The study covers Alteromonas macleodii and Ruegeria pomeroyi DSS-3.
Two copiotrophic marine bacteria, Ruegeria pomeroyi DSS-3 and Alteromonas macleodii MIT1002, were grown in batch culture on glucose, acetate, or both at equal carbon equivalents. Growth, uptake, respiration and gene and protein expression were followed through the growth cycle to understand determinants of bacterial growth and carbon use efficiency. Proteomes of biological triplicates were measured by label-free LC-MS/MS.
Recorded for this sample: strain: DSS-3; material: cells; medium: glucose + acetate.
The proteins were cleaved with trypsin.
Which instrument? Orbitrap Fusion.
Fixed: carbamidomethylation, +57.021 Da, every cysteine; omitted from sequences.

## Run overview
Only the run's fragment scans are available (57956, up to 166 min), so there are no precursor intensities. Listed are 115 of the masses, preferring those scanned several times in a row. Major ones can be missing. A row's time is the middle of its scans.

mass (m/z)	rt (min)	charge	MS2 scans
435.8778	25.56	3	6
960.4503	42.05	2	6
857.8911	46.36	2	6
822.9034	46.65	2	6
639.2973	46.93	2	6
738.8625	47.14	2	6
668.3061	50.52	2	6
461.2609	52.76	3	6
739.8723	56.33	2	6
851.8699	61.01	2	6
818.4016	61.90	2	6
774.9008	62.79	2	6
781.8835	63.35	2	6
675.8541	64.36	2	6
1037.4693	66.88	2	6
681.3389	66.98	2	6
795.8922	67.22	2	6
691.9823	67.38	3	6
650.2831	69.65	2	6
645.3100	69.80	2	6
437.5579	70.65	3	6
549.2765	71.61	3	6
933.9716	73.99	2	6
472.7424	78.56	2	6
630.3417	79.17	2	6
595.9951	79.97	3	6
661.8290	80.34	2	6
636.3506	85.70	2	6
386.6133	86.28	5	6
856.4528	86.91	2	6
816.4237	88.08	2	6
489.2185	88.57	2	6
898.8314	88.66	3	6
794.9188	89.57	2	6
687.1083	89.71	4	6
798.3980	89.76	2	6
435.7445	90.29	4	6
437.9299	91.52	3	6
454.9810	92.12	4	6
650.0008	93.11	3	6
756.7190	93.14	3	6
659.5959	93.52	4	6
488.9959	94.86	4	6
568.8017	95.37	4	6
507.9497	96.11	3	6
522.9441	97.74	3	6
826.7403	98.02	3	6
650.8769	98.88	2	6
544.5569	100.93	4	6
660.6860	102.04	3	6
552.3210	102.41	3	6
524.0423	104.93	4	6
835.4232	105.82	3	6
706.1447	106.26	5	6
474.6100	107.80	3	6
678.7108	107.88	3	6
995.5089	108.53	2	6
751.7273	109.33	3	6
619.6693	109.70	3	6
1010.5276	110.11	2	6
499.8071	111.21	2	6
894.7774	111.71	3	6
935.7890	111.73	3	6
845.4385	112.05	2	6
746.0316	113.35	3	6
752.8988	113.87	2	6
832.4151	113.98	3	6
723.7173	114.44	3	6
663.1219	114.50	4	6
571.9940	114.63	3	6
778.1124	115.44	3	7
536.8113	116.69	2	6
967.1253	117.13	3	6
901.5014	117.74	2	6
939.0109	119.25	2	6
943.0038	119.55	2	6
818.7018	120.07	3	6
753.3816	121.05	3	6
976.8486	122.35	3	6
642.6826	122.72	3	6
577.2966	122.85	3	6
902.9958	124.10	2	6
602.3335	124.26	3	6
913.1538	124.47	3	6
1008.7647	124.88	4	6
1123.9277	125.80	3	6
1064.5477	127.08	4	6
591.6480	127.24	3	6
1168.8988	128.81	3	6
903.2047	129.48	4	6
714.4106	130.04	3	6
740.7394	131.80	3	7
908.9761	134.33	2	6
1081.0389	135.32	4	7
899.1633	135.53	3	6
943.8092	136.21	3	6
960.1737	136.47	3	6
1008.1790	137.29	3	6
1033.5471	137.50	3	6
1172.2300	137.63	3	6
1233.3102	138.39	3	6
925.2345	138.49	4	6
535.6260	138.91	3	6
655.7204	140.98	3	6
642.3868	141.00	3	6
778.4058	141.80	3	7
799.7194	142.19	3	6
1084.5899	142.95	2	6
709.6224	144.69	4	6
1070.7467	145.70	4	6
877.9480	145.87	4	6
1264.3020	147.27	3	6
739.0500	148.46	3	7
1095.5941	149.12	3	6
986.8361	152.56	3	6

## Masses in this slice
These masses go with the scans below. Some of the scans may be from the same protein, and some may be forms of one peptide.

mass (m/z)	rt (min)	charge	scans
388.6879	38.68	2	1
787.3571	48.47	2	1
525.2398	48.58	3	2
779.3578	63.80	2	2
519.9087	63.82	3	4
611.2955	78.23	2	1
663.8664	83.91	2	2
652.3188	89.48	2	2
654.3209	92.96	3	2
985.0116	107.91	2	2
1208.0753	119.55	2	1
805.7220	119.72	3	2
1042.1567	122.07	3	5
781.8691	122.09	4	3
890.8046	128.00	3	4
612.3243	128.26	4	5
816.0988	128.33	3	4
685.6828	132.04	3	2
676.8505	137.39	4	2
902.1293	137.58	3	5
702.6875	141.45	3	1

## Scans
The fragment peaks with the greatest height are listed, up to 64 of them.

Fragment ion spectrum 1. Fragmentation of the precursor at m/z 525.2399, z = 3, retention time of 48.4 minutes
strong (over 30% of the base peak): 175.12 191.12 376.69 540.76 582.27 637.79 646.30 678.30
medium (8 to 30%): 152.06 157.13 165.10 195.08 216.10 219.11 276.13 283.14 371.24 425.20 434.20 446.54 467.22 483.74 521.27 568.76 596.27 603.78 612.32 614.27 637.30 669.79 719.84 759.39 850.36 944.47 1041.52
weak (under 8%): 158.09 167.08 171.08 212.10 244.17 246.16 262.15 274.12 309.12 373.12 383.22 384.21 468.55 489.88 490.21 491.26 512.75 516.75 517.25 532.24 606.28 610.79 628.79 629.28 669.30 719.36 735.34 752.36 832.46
Peptide matches:
1. AFQM[Oxidation]NVDREYER (almost certain)
Source protein: Aconitate hydratase (acnA, Q5LR20)
Assignments: 158.09 -> y1-NH3, 175.12 -> y1, 191.12 -> a2, 219.11 -> b2, 276.13 -> internal FQ, 376.69 -> y5²⁺, 434.20 -> y6²⁺, 467.22 -> y3, 483.74 -> y7²⁺, 532.24 -> y8-NH3²⁺, 540.76 -> y8²⁺, 582.27 -> y9-CH4SO²⁺, 596.27 -> y4, 614.27 -> y9²⁺, 646.30 -> y10-CH4SO²⁺, 669.30 -> y10-H2O²⁺, 669.79 -> y10-NH3²⁺, 678.30 -> y10²⁺, 735.34 -> y5-NH3, 850.36 -> y6-NH3

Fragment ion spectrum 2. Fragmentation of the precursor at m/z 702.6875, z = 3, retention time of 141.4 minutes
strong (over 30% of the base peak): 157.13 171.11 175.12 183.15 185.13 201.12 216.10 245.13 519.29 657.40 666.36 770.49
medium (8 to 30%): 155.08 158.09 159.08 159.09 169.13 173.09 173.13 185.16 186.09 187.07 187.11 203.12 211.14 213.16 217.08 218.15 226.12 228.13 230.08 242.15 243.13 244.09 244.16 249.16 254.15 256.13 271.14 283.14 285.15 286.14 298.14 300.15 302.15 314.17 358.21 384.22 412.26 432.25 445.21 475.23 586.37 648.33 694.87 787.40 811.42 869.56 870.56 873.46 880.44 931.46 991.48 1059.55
Peptide matches: no peptide assigned

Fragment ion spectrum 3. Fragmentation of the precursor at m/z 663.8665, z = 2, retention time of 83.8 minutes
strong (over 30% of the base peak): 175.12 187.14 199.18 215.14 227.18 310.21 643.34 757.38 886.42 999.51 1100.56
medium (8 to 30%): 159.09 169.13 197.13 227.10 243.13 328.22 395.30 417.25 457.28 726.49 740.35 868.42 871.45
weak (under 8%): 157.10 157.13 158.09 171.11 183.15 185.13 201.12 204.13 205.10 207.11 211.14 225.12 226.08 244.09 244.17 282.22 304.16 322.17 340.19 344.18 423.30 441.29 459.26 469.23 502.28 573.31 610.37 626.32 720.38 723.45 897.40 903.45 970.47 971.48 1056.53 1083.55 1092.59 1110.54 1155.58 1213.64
Peptide matches:
1. LLTIENPELER (almost certain)
Source protein: Arsenite methyltransferase (SPO2690, Q5LQ06)
Assignments: 158.09 -> y1-NH3, 175.12 -> y1, 187.14 -> internal LT-CO, 197.13 -> internal LT-H2O, 199.18 -> a2, 215.14 -> internal LT, 225.12 -> internal IE-H2O, 226.08 -> internal EN-H2O, 227.10 -> internal PE, 227.18 -> b2, 243.13 -> internal IE, 244.09 -> internal EN, 304.16 -> y2, 310.21 -> b3-H2O, 322.17 -> y5²⁺, 328.22 -> b3, 340.19 -> internal PEL, 344.18 -> internal TIE, 417.25 -> y3, 423.30 -> b4-H2O, 469.23 -> internal PELE, 626.32 -> y5-NH3, 643.34 -> y5, 740.35 -> y6-NH3, 757.38 -> y6, 868.42 -> y7-H2O, 886.42 -> y7, 999.51 -> y8, 1100.56 -> y9, 1213.64 -> y10

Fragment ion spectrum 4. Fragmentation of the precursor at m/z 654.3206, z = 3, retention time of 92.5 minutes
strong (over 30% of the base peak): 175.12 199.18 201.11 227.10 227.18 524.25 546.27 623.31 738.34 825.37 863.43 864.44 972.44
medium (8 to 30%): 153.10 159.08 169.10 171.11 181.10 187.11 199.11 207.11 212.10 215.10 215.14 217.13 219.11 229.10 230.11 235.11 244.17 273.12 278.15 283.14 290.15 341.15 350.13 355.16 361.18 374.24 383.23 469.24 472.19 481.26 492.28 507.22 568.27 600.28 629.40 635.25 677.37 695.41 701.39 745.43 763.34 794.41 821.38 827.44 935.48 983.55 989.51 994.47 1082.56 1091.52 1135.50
Peptide matches:
1. LLKPGGEMYFSDVYADR (almost certain)
Source protein: Arsenite methyltransferase (SPO2690, Q5LQ06)
Assignments: 175.12 -> y1, 181.10 -> y3²⁺, 199.18 -> a2, 207.11 -> internal FS-CO, 212.10 -> internal PGG, 227.18 -> b2, 235.11 -> internal FS, 273.12 -> y2-NH3, 290.15 -> y2, 341.15 -> internal PGGE, 350.13 -> internal FSD, 361.18 -> y3, 472.19 -> internal PGGEM, 507.22 -> y4-NH3, 524.25 -> y4, 623.31 -> y5, 635.25 -> internal PGGEMY, 695.41 -> b7, 738.34 -> y6, 825.37 -> y7, 972.44 -> y8, 989.51 -> b9, 1135.50 -> y9
Likely co-fragmented peptide: VDPMGEASQLMK [z=2] - 215.10 -> b2, 278.15 -> y2, 677.37 -> y6, 863.43 -> y8, 994.47 -> y9, 1091.52 -> y10

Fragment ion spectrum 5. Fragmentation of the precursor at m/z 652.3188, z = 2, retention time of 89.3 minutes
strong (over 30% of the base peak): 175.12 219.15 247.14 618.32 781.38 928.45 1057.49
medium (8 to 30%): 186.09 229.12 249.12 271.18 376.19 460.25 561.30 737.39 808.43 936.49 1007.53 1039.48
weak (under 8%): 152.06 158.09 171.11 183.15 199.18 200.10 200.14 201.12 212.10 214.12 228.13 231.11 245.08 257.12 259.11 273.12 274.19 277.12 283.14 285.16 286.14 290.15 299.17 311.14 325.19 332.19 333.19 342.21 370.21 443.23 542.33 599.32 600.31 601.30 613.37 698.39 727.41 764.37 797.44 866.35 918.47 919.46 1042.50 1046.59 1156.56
Peptide matches:
1. FVEFYGTGLDR (almost certain)
Source protein: Aconitate hydratase (acnA, Q5LR20)
Assignments: 158.09 -> y1-NH3, 171.11 -> internal GL, 175.12 -> y1, 201.12 -> internal VE-CO, 219.15 -> a2, 229.12 -> internal VE, 247.14 -> b2, 249.12 -> internal EF-CO, 259.11 -> internal EF-H2O, 273.12 -> y2-NH3, 277.12 -> internal EF, 283.14 -> internal FY-CO, 286.14 -> internal GLD, 290.15 -> y2, 311.14 -> internal FY, 376.19 -> b3, 443.23 -> y4-NH3, 460.25 -> y4, 561.30 -> y5, 600.31 -> y6-H2O, 601.30 -> y6-NH3, 618.32 -> y6, 781.38 -> y7, 928.45 -> y8, 1039.48 -> y9-H2O, 1057.49 -> y9, 1156.56 -> y10

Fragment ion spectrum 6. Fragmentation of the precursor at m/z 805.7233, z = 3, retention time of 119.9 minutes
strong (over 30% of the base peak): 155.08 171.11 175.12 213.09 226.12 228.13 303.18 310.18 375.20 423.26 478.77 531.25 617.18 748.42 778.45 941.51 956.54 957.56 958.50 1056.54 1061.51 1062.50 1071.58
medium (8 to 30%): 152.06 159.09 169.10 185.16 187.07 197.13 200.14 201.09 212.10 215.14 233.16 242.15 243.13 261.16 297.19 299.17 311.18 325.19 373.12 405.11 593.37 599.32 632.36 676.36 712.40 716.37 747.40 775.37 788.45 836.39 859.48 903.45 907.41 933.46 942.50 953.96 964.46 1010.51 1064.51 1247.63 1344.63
Peptide matches:
1. LFNLAGLEPDCEDYGQAVIYK (highly likely)
Source protein: Arsenite methyltransferase (SPO2690, Q5LQ06)
Assignments: 233.16 -> a2, 242.15 -> internal LAG, 261.16 -> b2, 299.17 -> internal NLA, 310.18 -> y2, 373.12 -> internal PDC, 375.20 -> b3, 405.11 -> internal DCE, 423.26 -> y3, 593.37 -> y5, 599.32 -> b6-NH3, 617.18 -> internal PDCED, 712.40 -> b7-NH3, 778.45 -> y7, 941.51 -> y8, 1056.54 -> y9

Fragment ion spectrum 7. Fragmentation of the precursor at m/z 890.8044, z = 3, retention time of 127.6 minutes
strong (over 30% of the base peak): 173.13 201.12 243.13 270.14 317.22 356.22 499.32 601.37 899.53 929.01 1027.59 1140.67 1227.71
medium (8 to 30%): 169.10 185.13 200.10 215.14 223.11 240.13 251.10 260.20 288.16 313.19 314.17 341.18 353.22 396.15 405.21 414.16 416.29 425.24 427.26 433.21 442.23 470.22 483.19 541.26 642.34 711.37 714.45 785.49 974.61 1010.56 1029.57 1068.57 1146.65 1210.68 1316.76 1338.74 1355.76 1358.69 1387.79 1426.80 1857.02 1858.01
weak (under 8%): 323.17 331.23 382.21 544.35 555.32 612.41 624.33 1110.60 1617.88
Peptide matches:
1. SISYYSIPAATEAGLGDFSKLPAALK (almost certain)
Source protein: Aconitate hydratase (acnA, Q5LR20)
Assignments: 173.13 -> a2, 201.12 -> b2, 240.13 -> internal PAA, 260.20 -> y2, 270.14 -> b3-H2O, 288.16 -> b3, 331.23 -> y3, 341.18 -> internal PAAT, 353.22 -> internal IPAA, 396.15 -> internal SYY-H2O, 414.16 -> internal SYY, 433.21 -> b4-H2O, 470.22 -> internal PAATE, 499.32 -> y5, 541.26 -> internal PAATEA, 612.41 -> y6, 929.01 -> y19²⁺, 974.61 -> y9, 1110.60 -> y22²⁺, 1146.65 -> y11, 1316.76 -> y13, 1387.79 -> y14, 1617.88 -> y16, 1857.02 -> y19, 1858.01 -> y19 isotope
Likely co-fragmented peptide: IEIAQSLQNALGQVGIK [z=2] - 243.13 -> b2, 317.22 -> y3, 356.22 -> b3, 416.29 -> y4, 427.26 -> b4, 544.35 -> y5, 555.32 -> b5, 601.37 -> y6, 642.34 -> b6, 714.45 -> y7, 785.49 -> y8, 899.53 -> y9, 1027.59 -> y10, 1068.57 -> b10, 1140.67 -> y11, 1227.71 -> y12, 1355.76 -> y13, 1426.80 -> y14

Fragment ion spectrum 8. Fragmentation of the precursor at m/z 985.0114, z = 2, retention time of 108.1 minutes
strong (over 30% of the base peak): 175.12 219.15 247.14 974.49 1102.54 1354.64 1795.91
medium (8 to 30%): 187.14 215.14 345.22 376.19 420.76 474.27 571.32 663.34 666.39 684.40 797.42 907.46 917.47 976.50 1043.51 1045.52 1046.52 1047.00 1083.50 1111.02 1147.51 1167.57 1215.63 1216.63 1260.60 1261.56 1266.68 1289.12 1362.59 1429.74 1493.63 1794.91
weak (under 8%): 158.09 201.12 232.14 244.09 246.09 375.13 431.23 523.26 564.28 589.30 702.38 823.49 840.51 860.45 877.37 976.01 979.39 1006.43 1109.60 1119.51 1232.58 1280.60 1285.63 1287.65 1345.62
Relative to scan 5, the neutral mass is about 665.39 Da heavier. The peaks in common include scan 5's b2, b3 and y1.
Peptide matches:
1. FVEFYGTGLDRLPLADR (almost certain)
Source protein: Aconitate hydratase (acnA, Q5LR20)
Assignments: 158.09 -> y1-NH3, 175.12 -> y1, 219.15 -> a2, 247.14 -> b2, 376.19 -> b3, 474.27 -> y4, 523.26 -> b4, 571.32 -> y5, 666.39 -> y6-H2O, 684.40 -> y6, 797.42 -> y14²⁺, 840.51 -> y7, 976.01 -> p-H2O²⁺, 976.50 -> p-NH3²⁺, 1266.68 -> y12-NH3, 1285.63 -> b11, 1429.74 -> y13-NH3, 1794.91 -> b16, 1795.91 -> b16 isotope
Likely co-fragmented peptide: FVMGGELEYDRVNNDLGAGGGTLDEIGR [z=3] - 232.14 -> y2, 345.22 -> y3, 589.30 -> y5, 702.38 -> y6, 860.45 -> y8, 917.47 -> y9, 974.49 -> y10, 1045.52 -> y11, 1102.54 -> y12, 1215.63 -> y13

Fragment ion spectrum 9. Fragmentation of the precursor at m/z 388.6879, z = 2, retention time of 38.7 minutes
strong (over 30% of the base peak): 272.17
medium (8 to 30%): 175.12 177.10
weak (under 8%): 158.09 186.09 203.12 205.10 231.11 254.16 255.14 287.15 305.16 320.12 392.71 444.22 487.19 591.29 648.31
Peptide matches:
1. GAGFGDPR (almost certain)
Source protein: Arsenite methyltransferase (SPO2690, Q5LQ06)
Assignments: 158.09 -> a3, 175.12 -> y1, 177.10 -> internal GF-CO, 186.09 -> b3, 205.10 -> internal GF, 254.16 -> y2-H2O, 255.14 -> y2-NH3, 272.17 -> y2, 320.12 -> internal FGD, 444.22 -> y4, 487.19 -> b6-H2O, 591.29 -> y5, 648.31 -> y6

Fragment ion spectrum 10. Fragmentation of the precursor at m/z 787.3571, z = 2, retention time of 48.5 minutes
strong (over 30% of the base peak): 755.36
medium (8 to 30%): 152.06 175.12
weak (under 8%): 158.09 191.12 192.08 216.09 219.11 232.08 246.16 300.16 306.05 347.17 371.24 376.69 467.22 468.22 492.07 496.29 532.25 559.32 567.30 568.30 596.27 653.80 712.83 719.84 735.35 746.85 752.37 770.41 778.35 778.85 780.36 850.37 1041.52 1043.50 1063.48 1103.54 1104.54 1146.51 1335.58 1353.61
The same neutral mass as scan 1, at another charge and at about the same time. Recurring here: that scan's b2, y1, y3 and y4.
Peptide matches:
1. AFQM[Oxidation]NVDREYER (almost certain)
Source protein: Aconitate hydratase (acnA, Q5LR20)
Assignments: 158.09 -> y1-NH3, 175.12 -> y1, 191.12 -> a2, 219.11 -> b2, 347.17 -> b3, 467.22 -> y3, 532.25 -> y8-NH3²⁺, 596.27 -> y4, 735.35 -> y5-NH3, 752.37 -> y5, 755.36 -> p-CH4SO²⁺, 778.35 -> p-H2O²⁺, 778.85 -> p-NH3²⁺, 850.37 -> y6-NH3, 1063.48 -> y8-NH3

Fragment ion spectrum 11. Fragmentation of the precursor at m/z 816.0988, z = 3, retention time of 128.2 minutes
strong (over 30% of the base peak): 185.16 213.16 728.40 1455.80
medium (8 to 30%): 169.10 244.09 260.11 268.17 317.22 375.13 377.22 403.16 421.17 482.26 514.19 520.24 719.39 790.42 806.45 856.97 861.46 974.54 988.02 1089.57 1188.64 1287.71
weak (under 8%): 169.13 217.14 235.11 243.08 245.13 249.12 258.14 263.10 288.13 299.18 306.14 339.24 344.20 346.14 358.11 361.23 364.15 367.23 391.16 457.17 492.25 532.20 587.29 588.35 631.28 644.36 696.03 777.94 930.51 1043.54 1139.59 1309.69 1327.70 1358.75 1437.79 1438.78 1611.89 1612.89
Peptide matches:
1. VLMQDFTGVPAVVDLAAMRDGIK (almost certain)
Source protein: Aconitate hydratase (acnA, Q5LR20)
Assignments: 169.10 -> internal PA, 185.16 -> a2, 213.16 -> b2, 217.14 -> internal LM-CO, 235.11 -> internal DF-CO, 244.09 -> internal QD, 245.13 -> internal LM, 249.12 -> internal FT, 258.14 -> internal TGV, 260.11 -> internal MQ, 263.10 -> internal DF, 268.17 -> internal VPA, 288.13 -> internal FTG-H2O, 306.14 -> internal FTG, 317.22 -> y3, 344.20 -> b3, 346.14 -> internal DFT-H2O, 364.15 -> internal DFT, 367.23 -> internal VPAV, 375.13 -> internal MQD, 391.16 -> internal QDF, 421.17 -> internal DFTG, 482.26 -> internal PAVVD, 587.29 -> b5, 644.36 -> y12²⁺, 719.39 -> y6, 728.40 -> y14²⁺, 777.94 -> y15²⁺, 790.42 -> y7, 806.45 -> y16²⁺, 856.97 -> y17²⁺, 861.46 -> y8, 930.51 -> y18²⁺, 974.54 -> y9, 988.02 -> y19²⁺, 1043.54 -> y20-NH3²⁺, 1089.57 -> y10, 1188.64 -> y11, 1287.71 -> y12, 1358.75 -> y13, 1437.79 -> y14-H2O, 1438.78 -> y14-NH3, 1455.80 -> y14, 1611.89 -> y16, 1612.89 -> y16 isotope

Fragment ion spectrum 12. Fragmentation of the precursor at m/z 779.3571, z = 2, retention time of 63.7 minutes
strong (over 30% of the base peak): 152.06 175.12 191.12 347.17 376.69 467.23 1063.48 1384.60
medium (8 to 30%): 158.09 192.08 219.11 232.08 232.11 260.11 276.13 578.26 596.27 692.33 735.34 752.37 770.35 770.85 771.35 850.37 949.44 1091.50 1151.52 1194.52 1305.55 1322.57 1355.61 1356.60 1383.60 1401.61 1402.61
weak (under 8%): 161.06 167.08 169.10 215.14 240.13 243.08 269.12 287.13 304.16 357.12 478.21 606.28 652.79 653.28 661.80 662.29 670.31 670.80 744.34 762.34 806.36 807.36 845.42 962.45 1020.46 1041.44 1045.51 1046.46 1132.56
Compared with scan 1, the neutral mass is about 16.00 Da lighter. Shared peaks include scan 1's b2, y1, y3 and y4. Moved by the same mass, divided by the ion's charge: that scan's y9²⁺ to 606.28, y10²⁺ to 670.31.
Peptide matches:
1. AFQMNVDREYER (almost certain)
Source protein: Aconitate hydratase (acnA, Q5LR20)
Assignments: 158.09 -> y1-NH3, 175.12 -> y1, 191.12 -> a2, 219.11 -> b2, 232.11 -> internal QM-CO, 260.11 -> internal QM, 276.13 -> internal FQ, 287.13 -> y2-NH3, 304.16 -> y2, 347.17 -> b3, 467.23 -> y3, 478.21 -> b4, 578.26 -> y4-H2O, 596.27 -> y4, 606.28 -> y9²⁺, 661.80 -> y10-NH3²⁺, 662.29 -> y10-NH3²⁺ isotope, 670.31 -> y10²⁺, 670.80 -> y10²⁺ isotope, 735.34 -> y5-NH3, 752.37 -> y5, 770.35 -> p-H2O²⁺, 770.85 -> p-NH3²⁺, 771.35 -> p-NH3²⁺ isotope, 850.37 -> y6-NH3, 949.44 -> y7-NH3, 962.45 -> b8, 1063.48 -> y8-NH3, 1091.50 -> b9, 1194.52 -> y9-NH3, 1322.57 -> y10-NH3, 1355.61 -> a11, 1356.60 -> a11 isotope, 1383.60 -> b11, 1384.60 -> b11 isotope

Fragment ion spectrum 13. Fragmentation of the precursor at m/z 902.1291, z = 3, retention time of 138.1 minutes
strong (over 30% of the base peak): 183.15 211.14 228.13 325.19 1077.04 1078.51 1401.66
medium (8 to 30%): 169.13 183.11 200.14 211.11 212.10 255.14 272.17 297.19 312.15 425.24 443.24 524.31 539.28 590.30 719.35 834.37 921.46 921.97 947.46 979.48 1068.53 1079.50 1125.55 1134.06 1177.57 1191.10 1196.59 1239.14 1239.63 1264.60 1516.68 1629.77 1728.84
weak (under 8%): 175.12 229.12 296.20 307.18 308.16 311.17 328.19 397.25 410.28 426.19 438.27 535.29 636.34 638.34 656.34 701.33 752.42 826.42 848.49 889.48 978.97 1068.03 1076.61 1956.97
Peptide matches:
1. INPLNPVDLVIDHSVMIDEFGNPR (almost certain)
Source protein: Aconitate hydratase (acnA, Q5LR20)
Assignments: 175.12 -> y1, 183.15 -> internal PL-CO, 200.14 -> a2, 211.11 -> b2-NH3, 211.14 -> internal PL, 212.10 -> internal NP, 228.13 -> b2, 229.12 -> internal DL, 255.14 -> y2-NH3, 272.17 -> y2, 297.19 -> a3, 307.18 -> b3-H2O, 308.16 -> b3-NH3, 311.17 -> internal NPV, 312.15 -> internal PVD, 325.19 -> b3, 328.19 -> internal VDL, 410.28 -> a4, 425.24 -> internal PVDL, 426.19 -> internal NPVD, 438.27 -> b4, 443.24 -> y4, 524.31 -> internal PVDLV, 535.29 -> b5-NH3, 590.30 -> y5, 636.34 -> internal PLNPVD, 701.33 -> y12²⁺, 719.35 -> y6, 826.42 -> y22³⁺, 834.37 -> y7, 921.46 -> y16²⁺, 921.97 -> y16²⁺ isotope, 947.46 -> y8, 978.97 -> y17²⁺, 979.48 -> y17²⁺ isotope, 1068.03 -> y19-H2O²⁺, 1068.53 -> y19-NH3²⁺, 1077.04 -> y19²⁺, 1125.55 -> y20-NH3²⁺, 1134.06 -> y20²⁺, 1177.57 -> y10, 1264.60 -> y11, 1401.66 -> y12, 1516.68 -> y13, 1629.77 -> y14, 1728.84 -> y15

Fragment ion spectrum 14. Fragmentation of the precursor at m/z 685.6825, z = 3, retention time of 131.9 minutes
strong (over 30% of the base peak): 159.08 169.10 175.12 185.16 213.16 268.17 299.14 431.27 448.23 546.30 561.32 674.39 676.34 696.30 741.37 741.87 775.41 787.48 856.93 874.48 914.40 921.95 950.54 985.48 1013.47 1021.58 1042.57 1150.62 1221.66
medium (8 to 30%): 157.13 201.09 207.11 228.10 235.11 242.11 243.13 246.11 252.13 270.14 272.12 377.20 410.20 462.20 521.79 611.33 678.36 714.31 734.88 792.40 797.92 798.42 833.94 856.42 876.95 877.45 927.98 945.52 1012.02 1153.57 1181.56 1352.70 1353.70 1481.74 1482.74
Peptide matches:
1. VLMQDFTGVPAVVDLAAMR, carrying a sodium ion in place of a proton (+21.982 Da) at an undetermined site (highly likely)
Source protein: Aconitate hydratase (acnA, Q5LR20)
Assignments: 175.12 -> y1, 185.16 -> a2, 213.16 -> b2, 268.17 -> internal VPA, 377.20 -> y3, 448.23 -> y4, 521.79 -> y10²⁺, 561.32 -> y5, 676.34 -> y6, 775.41 -> y7, 792.40 -> y15²⁺, 856.42 -> y16²⁺, 856.93 -> y16²⁺ isotope, 874.48 -> y8, 914.40 -> b8, 921.95 -> y17²⁺, 945.52 -> y9, 985.48 -> a9, 1013.47 -> b9, 1042.57 -> y10, 1153.57 -> a11, 1181.56 -> b11

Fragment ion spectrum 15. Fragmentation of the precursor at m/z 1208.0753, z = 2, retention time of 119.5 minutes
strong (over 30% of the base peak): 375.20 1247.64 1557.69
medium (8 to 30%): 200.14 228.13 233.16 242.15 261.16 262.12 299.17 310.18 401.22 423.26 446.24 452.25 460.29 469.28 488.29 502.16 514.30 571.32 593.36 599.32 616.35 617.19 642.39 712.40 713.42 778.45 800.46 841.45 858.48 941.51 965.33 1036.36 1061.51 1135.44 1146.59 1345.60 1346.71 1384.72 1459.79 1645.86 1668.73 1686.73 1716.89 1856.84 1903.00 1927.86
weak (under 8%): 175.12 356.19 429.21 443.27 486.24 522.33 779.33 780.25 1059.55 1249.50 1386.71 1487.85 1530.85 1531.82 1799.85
Same neutral mass as scan 6, in a different charge state and at about the same time. Shared peaks include that scan's b2, b3, y2, y3, y5, y7 and y8.
Peptide matches:
1. LFNLAGLEPDCEDYGQAVIYK (almost certain)
Source protein: Arsenite methyltransferase (SPO2690, Q5LQ06)
Assignments: 200.14 -> internal NL-CO, 228.13 -> internal NL, 233.16 -> a2, 242.15 -> internal LAG, 261.16 -> b2, 262.12 -> internal FN, 299.17 -> internal NLA, 310.18 -> y2, 356.19 -> internal NLAG, 375.20 -> b3, 423.26 -> y3, 446.24 -> internal FNLA, 460.29 -> a4, 488.29 -> b4, 502.16 -> internal EPDC, 522.33 -> y4, 593.36 -> y5, 599.32 -> b6-NH3, 616.35 -> b6, 617.19 -> internal PDCED, 712.40 -> b7-NH3, 778.45 -> y7, 780.25 -> internal PDCEDY, 841.45 -> b8-NH3, 858.48 -> b8, 941.51 -> y8, 1345.60 -> y11, 1557.69 -> y13, 1668.73 -> y14-H2O, 1686.73 -> y14, 1856.84 -> y16, 1927.86 -> y17

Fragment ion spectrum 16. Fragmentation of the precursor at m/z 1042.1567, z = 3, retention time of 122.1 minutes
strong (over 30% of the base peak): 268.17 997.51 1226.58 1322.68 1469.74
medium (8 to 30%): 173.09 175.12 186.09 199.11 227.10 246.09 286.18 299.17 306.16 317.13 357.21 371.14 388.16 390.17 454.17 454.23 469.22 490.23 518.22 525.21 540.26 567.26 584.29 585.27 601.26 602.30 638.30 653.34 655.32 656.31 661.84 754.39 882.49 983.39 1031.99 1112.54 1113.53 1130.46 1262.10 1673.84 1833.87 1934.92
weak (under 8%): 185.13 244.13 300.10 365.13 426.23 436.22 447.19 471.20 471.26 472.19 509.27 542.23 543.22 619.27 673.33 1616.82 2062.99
Peptide matches:
1. ATIANMAPEYGATCGFFPIDDKTLAYMR (almost certain)
Source protein: Aconitate hydratase (acnA, Q5LR20)
Assignments: 173.09 -> b2, 175.12 -> y1, 185.13 -> internal IA, 186.09 -> internal AN, 199.11 -> internal PE-CO, 227.10 -> internal PE, 244.13 -> internal DK, 246.09 -> internal NM, 268.17 -> b3-H2O, 286.18 -> b3, 299.17 -> internal IAN, 306.16 -> y2, 317.13 -> internal ANM, 357.21 -> b4, 365.13 -> internal CGF, 388.16 -> internal ANMA, 390.17 -> internal PEY, 447.19 -> internal PEYG, 454.23 -> b5-NH3, 469.22 -> y3, 471.26 -> b5, 518.22 -> internal PEYGA, 540.26 -> y4, 584.29 -> b6-H2O, 585.27 -> b6-NH3, 602.30 -> b6, 619.27 -> internal PEYGAT, 653.34 -> y5, 655.32 -> b7-H2O, 656.31 -> b7-NH3, 661.84 -> y11²⁺, 673.33 -> b7, 754.39 -> y6, 882.49 -> y7, 997.51 -> y8, 1031.99 -> y18²⁺, 1112.54 -> y9, 1113.53 -> y19²⁺, 1226.58 -> y21²⁺, 1262.10 -> y22²⁺, 1322.68 -> y11, 1469.74 -> y12, 1616.82 -> y13, 1673.84 -> y14, 1833.87 -> y15, 1934.92 -> y16, 2062.99 -> y18

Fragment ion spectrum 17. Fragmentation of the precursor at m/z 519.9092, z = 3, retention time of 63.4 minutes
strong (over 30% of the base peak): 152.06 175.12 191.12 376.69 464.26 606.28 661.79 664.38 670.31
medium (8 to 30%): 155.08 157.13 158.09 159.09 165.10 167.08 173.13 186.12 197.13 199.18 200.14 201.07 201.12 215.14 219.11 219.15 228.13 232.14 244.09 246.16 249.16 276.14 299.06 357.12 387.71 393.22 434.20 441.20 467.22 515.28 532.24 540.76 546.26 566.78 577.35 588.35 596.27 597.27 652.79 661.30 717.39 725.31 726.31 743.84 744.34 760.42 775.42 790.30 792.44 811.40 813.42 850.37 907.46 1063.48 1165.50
Same neutral mass as scan 12, at another charge and at about the same time. Shared peaks include scan 12's b2, y1, y3, y4, y9²⁺ and y10²⁺.
Peptide matches:
1. AFQMNVDREYER (almost certain)
Source protein: Aconitate hydratase (acnA, Q5LR20)
Assignments: 158.09 -> y1-NH3, 175.12 -> y1, 191.12 -> a2, 219.11 -> b2, 276.14 -> internal FQ, 376.69 -> y5²⁺, 434.20 -> y6²⁺, 467.22 -> y3, 532.24 -> y8-NH3²⁺, 540.76 -> y8²⁺, 596.27 -> y4, 597.27 -> y9-H2O²⁺, 606.28 -> y9²⁺, 661.30 -> y10-H2O²⁺, 661.79 -> y10-NH3²⁺, 670.31 -> y10²⁺, 743.84 -> y11²⁺, 744.34 -> y11²⁺ isotope, 850.37 -> y6-NH3, 1063.48 -> y8-NH3

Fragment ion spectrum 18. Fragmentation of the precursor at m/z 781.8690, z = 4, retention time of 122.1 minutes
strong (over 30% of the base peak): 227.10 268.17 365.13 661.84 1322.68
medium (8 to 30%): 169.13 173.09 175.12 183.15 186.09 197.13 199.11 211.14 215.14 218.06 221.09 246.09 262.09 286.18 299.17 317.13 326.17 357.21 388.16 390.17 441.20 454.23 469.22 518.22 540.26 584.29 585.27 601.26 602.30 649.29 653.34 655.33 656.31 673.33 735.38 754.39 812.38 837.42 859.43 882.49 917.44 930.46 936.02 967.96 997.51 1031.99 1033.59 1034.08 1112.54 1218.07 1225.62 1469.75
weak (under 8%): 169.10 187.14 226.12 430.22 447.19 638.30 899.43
Same neutral mass as scan 16, in a different charge state and at about the same time. Shared peaks include scan 16's y6, y7, y8, y9, y11, y11²⁺, y12 and y18²⁺.
Peptide matches:
1. ATIANMAPEYGATCGFFPIDDKTLAYMR (almost certain)
Source protein: Aconitate hydratase (acnA, Q5LR20)
Assignments: 169.10 -> internal AP, 173.09 -> b2, 175.12 -> y1, 183.15 -> internal PI-CO, 186.09 -> internal AN, 187.14 -> internal TI-CO, 197.13 -> internal TI-H2O, 199.11 -> internal PE-CO, 211.14 -> internal PI, 215.14 -> internal TI, 218.06 -> internal CG, 221.09 -> internal YG, 227.10 -> internal PE, 246.09 -> internal NM, 262.09 -> internal TC, 268.17 -> b3-H2O, 286.18 -> b3, 299.17 -> internal IAN, 317.13 -> internal ANM, 326.17 -> internal PID, 357.21 -> b4, 365.13 -> internal CGF, 388.16 -> internal ANMA, 390.17 -> internal PEY, 441.20 -> internal PIDD, 447.19 -> internal PEYG, 454.23 -> b5-NH3, 469.22 -> y3, 518.22 -> internal PEYGA, 540.26 -> y4, 584.29 -> b6-H2O, 585.27 -> b6-NH3, 602.30 -> b6, 653.34 -> y5, 655.33 -> b7-H2O, 656.31 -> b7-NH3, 661.84 -> y11²⁺, 673.33 -> b7, 735.38 -> y12²⁺, 754.39 -> y6, 837.42 -> y14²⁺, 882.49 -> y7, 899.43 -> b9, 917.44 -> y15²⁺, 967.96 -> y16²⁺, 997.51 -> y8, 1031.99 -> y18²⁺, 1112.54 -> y9, 1218.07 -> y21-NH3²⁺, 1225.62 -> y10, 1322.68 -> y11, 1469.75 -> y12

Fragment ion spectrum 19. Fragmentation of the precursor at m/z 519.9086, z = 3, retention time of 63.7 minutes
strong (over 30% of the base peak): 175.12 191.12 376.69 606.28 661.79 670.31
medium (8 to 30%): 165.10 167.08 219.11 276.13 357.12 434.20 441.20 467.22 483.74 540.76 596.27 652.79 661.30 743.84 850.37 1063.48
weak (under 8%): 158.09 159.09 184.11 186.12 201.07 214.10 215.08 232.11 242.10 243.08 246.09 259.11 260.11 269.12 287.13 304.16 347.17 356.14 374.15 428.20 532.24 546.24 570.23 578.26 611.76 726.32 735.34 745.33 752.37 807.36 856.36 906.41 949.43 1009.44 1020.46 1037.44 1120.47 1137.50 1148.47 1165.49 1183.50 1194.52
Same precursor as scan 17 and at about the same time. The peaks in common include that scan's y3, y4, y5²⁺, y6²⁺, y8²⁺, y9²⁺, y10²⁺ and y11²⁺.
Peptide matches:
1. AFQMNVDREYER (almost certain)
Source protein: Aconitate hydratase (acnA, Q5LR20)
Assignments: 158.09 -> y1-NH3, 175.12 -> y1, 191.12 -> a2, 219.11 -> b2, 232.11 -> internal QM-CO, 246.09 -> internal MN, 260.11 -> internal QM, 276.13 -> internal FQ, 287.13 -> y2-NH3, 304.16 -> y2, 347.17 -> b3, 374.15 -> internal QMN, 376.69 -> y5²⁺, 434.20 -> y6²⁺, 467.22 -> y3, 483.74 -> y7²⁺, 532.24 -> y8-NH3²⁺, 540.76 -> y8²⁺, 578.26 -> y4-H2O, 596.27 -> y4, 606.28 -> y9²⁺, 661.30 -> y10-H2O²⁺, 661.79 -> y10-NH3²⁺, 670.31 -> y10²⁺, 735.34 -> y5-NH3, 743.84 -> y11²⁺, 752.37 -> y5, 850.37 -> y6-NH3, 949.43 -> y7-NH3, 1063.48 -> y8-NH3, 1194.52 -> y9-NH3

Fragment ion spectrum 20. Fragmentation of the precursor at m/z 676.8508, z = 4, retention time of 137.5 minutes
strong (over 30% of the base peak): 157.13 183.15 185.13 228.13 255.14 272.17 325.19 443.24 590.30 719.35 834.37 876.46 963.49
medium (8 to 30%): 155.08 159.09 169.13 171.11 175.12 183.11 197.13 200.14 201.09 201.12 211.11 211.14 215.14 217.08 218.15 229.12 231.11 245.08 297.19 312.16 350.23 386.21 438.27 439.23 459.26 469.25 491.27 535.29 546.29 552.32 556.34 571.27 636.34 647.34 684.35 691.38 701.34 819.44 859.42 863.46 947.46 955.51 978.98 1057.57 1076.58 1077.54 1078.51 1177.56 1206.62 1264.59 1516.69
The same neutral mass as scan 13, in a different charge state. Shared peaks include that scan's y6, y7, y8, y10, y11, y12²⁺, y13 and y17²⁺.
Peptide matches:
1. INPLNPVDLVIDHSVMIDEFGNPR (almost certain)
Source protein: Aconitate hydratase (acnA, Q5LR20)
Assignments: 169.13 -> internal PV-CO, 175.12 -> y1, 183.15 -> internal PL-CO, 197.13 -> internal PV, 200.14 -> a2, 201.12 -> internal DL-CO, 211.11 -> b2-NH3, 211.14 -> internal PL, 217.08 -> internal DE-CO, 228.13 -> b2, 229.12 -> internal DL, 245.08 -> internal DE, 255.14 -> y2-NH3, 272.17 -> y2, 297.19 -> a3, 312.16 -> internal PVD, 325.19 -> b3, 386.21 -> y3, 438.27 -> b4, 439.23 -> internal NPLN, 443.24 -> y4, 535.29 -> b5-NH3, 552.32 -> b5, 590.30 -> y5, 701.34 -> y12²⁺, 719.35 -> y6, 834.37 -> y7, 863.46 -> b8, 947.46 -> y8, 978.98 -> y17²⁺, 1078.51 -> y9, 1177.56 -> y10, 1264.59 -> y11, 1516.69 -> y13
Likely co-fragmented peptide: LAAEEGILTGISGGASLAAAMK [z=3] - 185.13 -> b2, 491.27 -> y5, 571.27 -> b6, 684.35 -> b7, 691.38 -> y7, 819.44 -> y9, 876.46 -> y10, 955.51 -> b10, 963.49 -> y11, 1076.58 -> y12

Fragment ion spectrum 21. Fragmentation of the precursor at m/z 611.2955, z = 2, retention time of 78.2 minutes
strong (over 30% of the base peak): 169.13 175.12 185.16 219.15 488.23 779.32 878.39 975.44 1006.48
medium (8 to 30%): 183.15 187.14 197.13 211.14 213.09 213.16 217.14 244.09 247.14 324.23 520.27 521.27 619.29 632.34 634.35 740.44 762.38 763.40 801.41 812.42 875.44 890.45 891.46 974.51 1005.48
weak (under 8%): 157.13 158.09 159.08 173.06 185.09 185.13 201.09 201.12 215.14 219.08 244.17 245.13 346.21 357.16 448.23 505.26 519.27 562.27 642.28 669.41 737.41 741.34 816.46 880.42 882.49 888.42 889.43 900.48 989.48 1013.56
Peptide matches:
1. VFPVCGNSWR (almost certain)
Source protein: Arsenite methyltransferase (SPO2690, Q5LQ06)
Assignments: 158.09 -> y1-NH3, 169.13 -> internal PV-CO, 175.12 -> y1, 197.13 -> internal PV, 219.15 -> a2, 245.13 -> internal FP, 247.14 -> b2, 357.16 -> internal PVC, 448.23 -> y3, 488.23 -> y8²⁺, 562.27 -> y4, 619.29 -> y5, 779.32 -> y6, 878.39 -> y7, 975.44 -> y8

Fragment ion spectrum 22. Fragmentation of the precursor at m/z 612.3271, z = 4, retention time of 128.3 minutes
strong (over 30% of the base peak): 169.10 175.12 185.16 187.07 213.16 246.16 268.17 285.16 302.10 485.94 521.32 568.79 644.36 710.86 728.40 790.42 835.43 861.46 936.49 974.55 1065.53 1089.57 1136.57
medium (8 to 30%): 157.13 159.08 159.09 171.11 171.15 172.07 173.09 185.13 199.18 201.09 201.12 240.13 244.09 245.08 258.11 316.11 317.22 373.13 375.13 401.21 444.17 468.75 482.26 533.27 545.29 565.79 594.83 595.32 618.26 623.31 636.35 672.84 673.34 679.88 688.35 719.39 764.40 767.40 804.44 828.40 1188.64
Same neutral mass as scan 11, at another charge and at about the same time. The peaks in common include scan 11's y6, y7, y8, y9, y10, y11, y12²⁺ and y14²⁺.
Peptide matches:
1. VLMQDFTGVPAVVDLAAMRDGIK (almost certain)
Source protein: Aconitate hydratase (acnA, Q5LR20)
Assignments: 185.16 -> a2, 213.16 -> b2, 268.17 -> internal VPA, 317.22 -> y3, 375.13 -> internal MQD, 482.26 -> internal PAVVD, 485.94 -> y14³⁺, 545.29 -> y10²⁺, 594.83 -> y11²⁺, 595.32 -> y11²⁺ isotope, 644.36 -> y12²⁺, 679.88 -> y13²⁺, 719.39 -> y6, 728.40 -> y14²⁺, 790.42 -> y7, 861.46 -> y8, 974.55 -> y9, 1065.53 -> b20²⁺, 1089.57 -> y10, 1188.64 -> y11

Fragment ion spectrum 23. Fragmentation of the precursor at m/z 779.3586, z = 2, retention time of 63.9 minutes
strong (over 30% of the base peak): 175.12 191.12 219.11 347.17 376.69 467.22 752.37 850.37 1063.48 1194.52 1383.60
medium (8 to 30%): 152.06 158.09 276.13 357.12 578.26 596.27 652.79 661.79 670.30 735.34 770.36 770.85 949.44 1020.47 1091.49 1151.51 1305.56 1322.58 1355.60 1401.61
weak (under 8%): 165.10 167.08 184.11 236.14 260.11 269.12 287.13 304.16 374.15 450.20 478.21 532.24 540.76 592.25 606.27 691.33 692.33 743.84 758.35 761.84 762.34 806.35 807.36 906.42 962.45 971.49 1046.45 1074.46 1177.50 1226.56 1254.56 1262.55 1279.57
Same neutral mass as scan 19, at another charge and at about the same time. The peaks in common include scan 19's y2, y3, y4, y5, y8²⁺, y9²⁺, y10²⁺ and y11²⁺.
Peptide matches:
1. AFQMNVDREYER (almost certain)
Source protein: Aconitate hydratase (acnA, Q5LR20)
Assignments: 158.09 -> y1-NH3, 175.12 -> y1, 191.12 -> a2, 219.11 -> b2, 260.11 -> internal QM, 276.13 -> internal FQ, 287.13 -> y2-NH3, 304.16 -> y2, 347.17 -> b3, 374.15 -> internal QMN, 450.20 -> y3-NH3, 467.22 -> y3, 478.21 -> b4, 532.24 -> y8-NH3²⁺, 540.76 -> y8²⁺, 578.26 -> y4-H2O, 592.25 -> b5, 596.27 -> y4, 606.27 -> y9²⁺, 661.79 -> y10-NH3²⁺, 670.30 -> y10²⁺, 691.33 -> b6, 735.34 -> y5-NH3, 743.84 -> y11²⁺, 752.37 -> y5, 770.36 -> p-H2O²⁺, 770.85 -> p-NH3²⁺, 806.35 -> b7, 850.37 -> y6-NH3, 949.44 -> y7-NH3, 962.45 -> b8, 1063.48 -> y8-NH3, 1074.46 -> b9-NH3, 1091.49 -> b9, 1194.52 -> y9-NH3, 1226.56 -> a10, 1254.56 -> b10, 1322.58 -> y10-NH3, 1355.60 -> a11, 1383.60 -> b11

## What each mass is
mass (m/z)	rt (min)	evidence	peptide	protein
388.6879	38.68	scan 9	GAGFGDPR	Arsenite methyltransferase (Q5LQ06)
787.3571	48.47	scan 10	AFQM[Oxidation]NVDREYER	acnA
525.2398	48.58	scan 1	AFQM[Oxidation]NVDREYER	acnA
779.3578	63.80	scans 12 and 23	AFQMNVDREYER	acnA
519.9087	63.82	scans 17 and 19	AFQMNVDREYER	acnA
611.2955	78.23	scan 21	VFPVCGNSWR	Arsenite methyltransferase (Q5LQ06)
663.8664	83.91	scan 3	LLTIENPELER	Arsenite methyltransferase (Q5LQ06)
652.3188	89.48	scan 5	FVEFYGTGLDR	acnA
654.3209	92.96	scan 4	LLKPGGEMYFSDVYADR	Arsenite methyltransferase (Q5LQ06)
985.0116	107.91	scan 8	FVEFYGTGLDRLPLADR	acnA
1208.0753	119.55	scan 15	LFNLAGLEPDCEDYGQAVIYK	Arsenite methyltransferase (Q5LQ06)
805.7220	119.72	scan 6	LFNLAGLEPDCEDYGQAVIYK	Arsenite methyltransferase (Q5LQ06)
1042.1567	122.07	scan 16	ATIANMAPEYGATCGFFPIDDKTLAYMR	acnA
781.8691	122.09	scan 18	ATIANMAPEYGATCGFFPIDDKTLAYMR	acnA
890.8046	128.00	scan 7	SISYYSIPAATEAGLGDFSKLPAALK	acnA
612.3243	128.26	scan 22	VLMQDFTGVPAVVDLAAMRDGIK	acnA
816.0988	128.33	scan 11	VLMQDFTGVPAVVDLAAMRDGIK	acnA
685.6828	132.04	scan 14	VLMQDFTGVPAVVDLAAMR, carrying a sodium ion in place of a proton (+21.982 Da) at an undetermined site	acnA
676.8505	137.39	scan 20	INPLNPVDLVIDHSVMIDEFGNPR	acnA
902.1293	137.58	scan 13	INPLNPVDLVIDHSVMIDEFGNPR	acnA
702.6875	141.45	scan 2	unassigned	-

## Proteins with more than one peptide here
- Scans 1, 5, 7, 8, 10, 11, 12, 13, 14, 16, 17, 18, 19, 20, 22 and 23: 8 peptides of Aconitate hydratase (acnA, Q5LR20). These scans cover residues 22-47, 92-114, 123-158 and 291-335 of its 896 residues.
- Scans 3, 4, 6, 9, 15 and 21: 5 peptides of Arsenite methyltransferase (SPO2690, Q5LQ06). These scans cover residues 166-182, 214-221, 227-237, 251-271 and 294-303 of its 351 residues.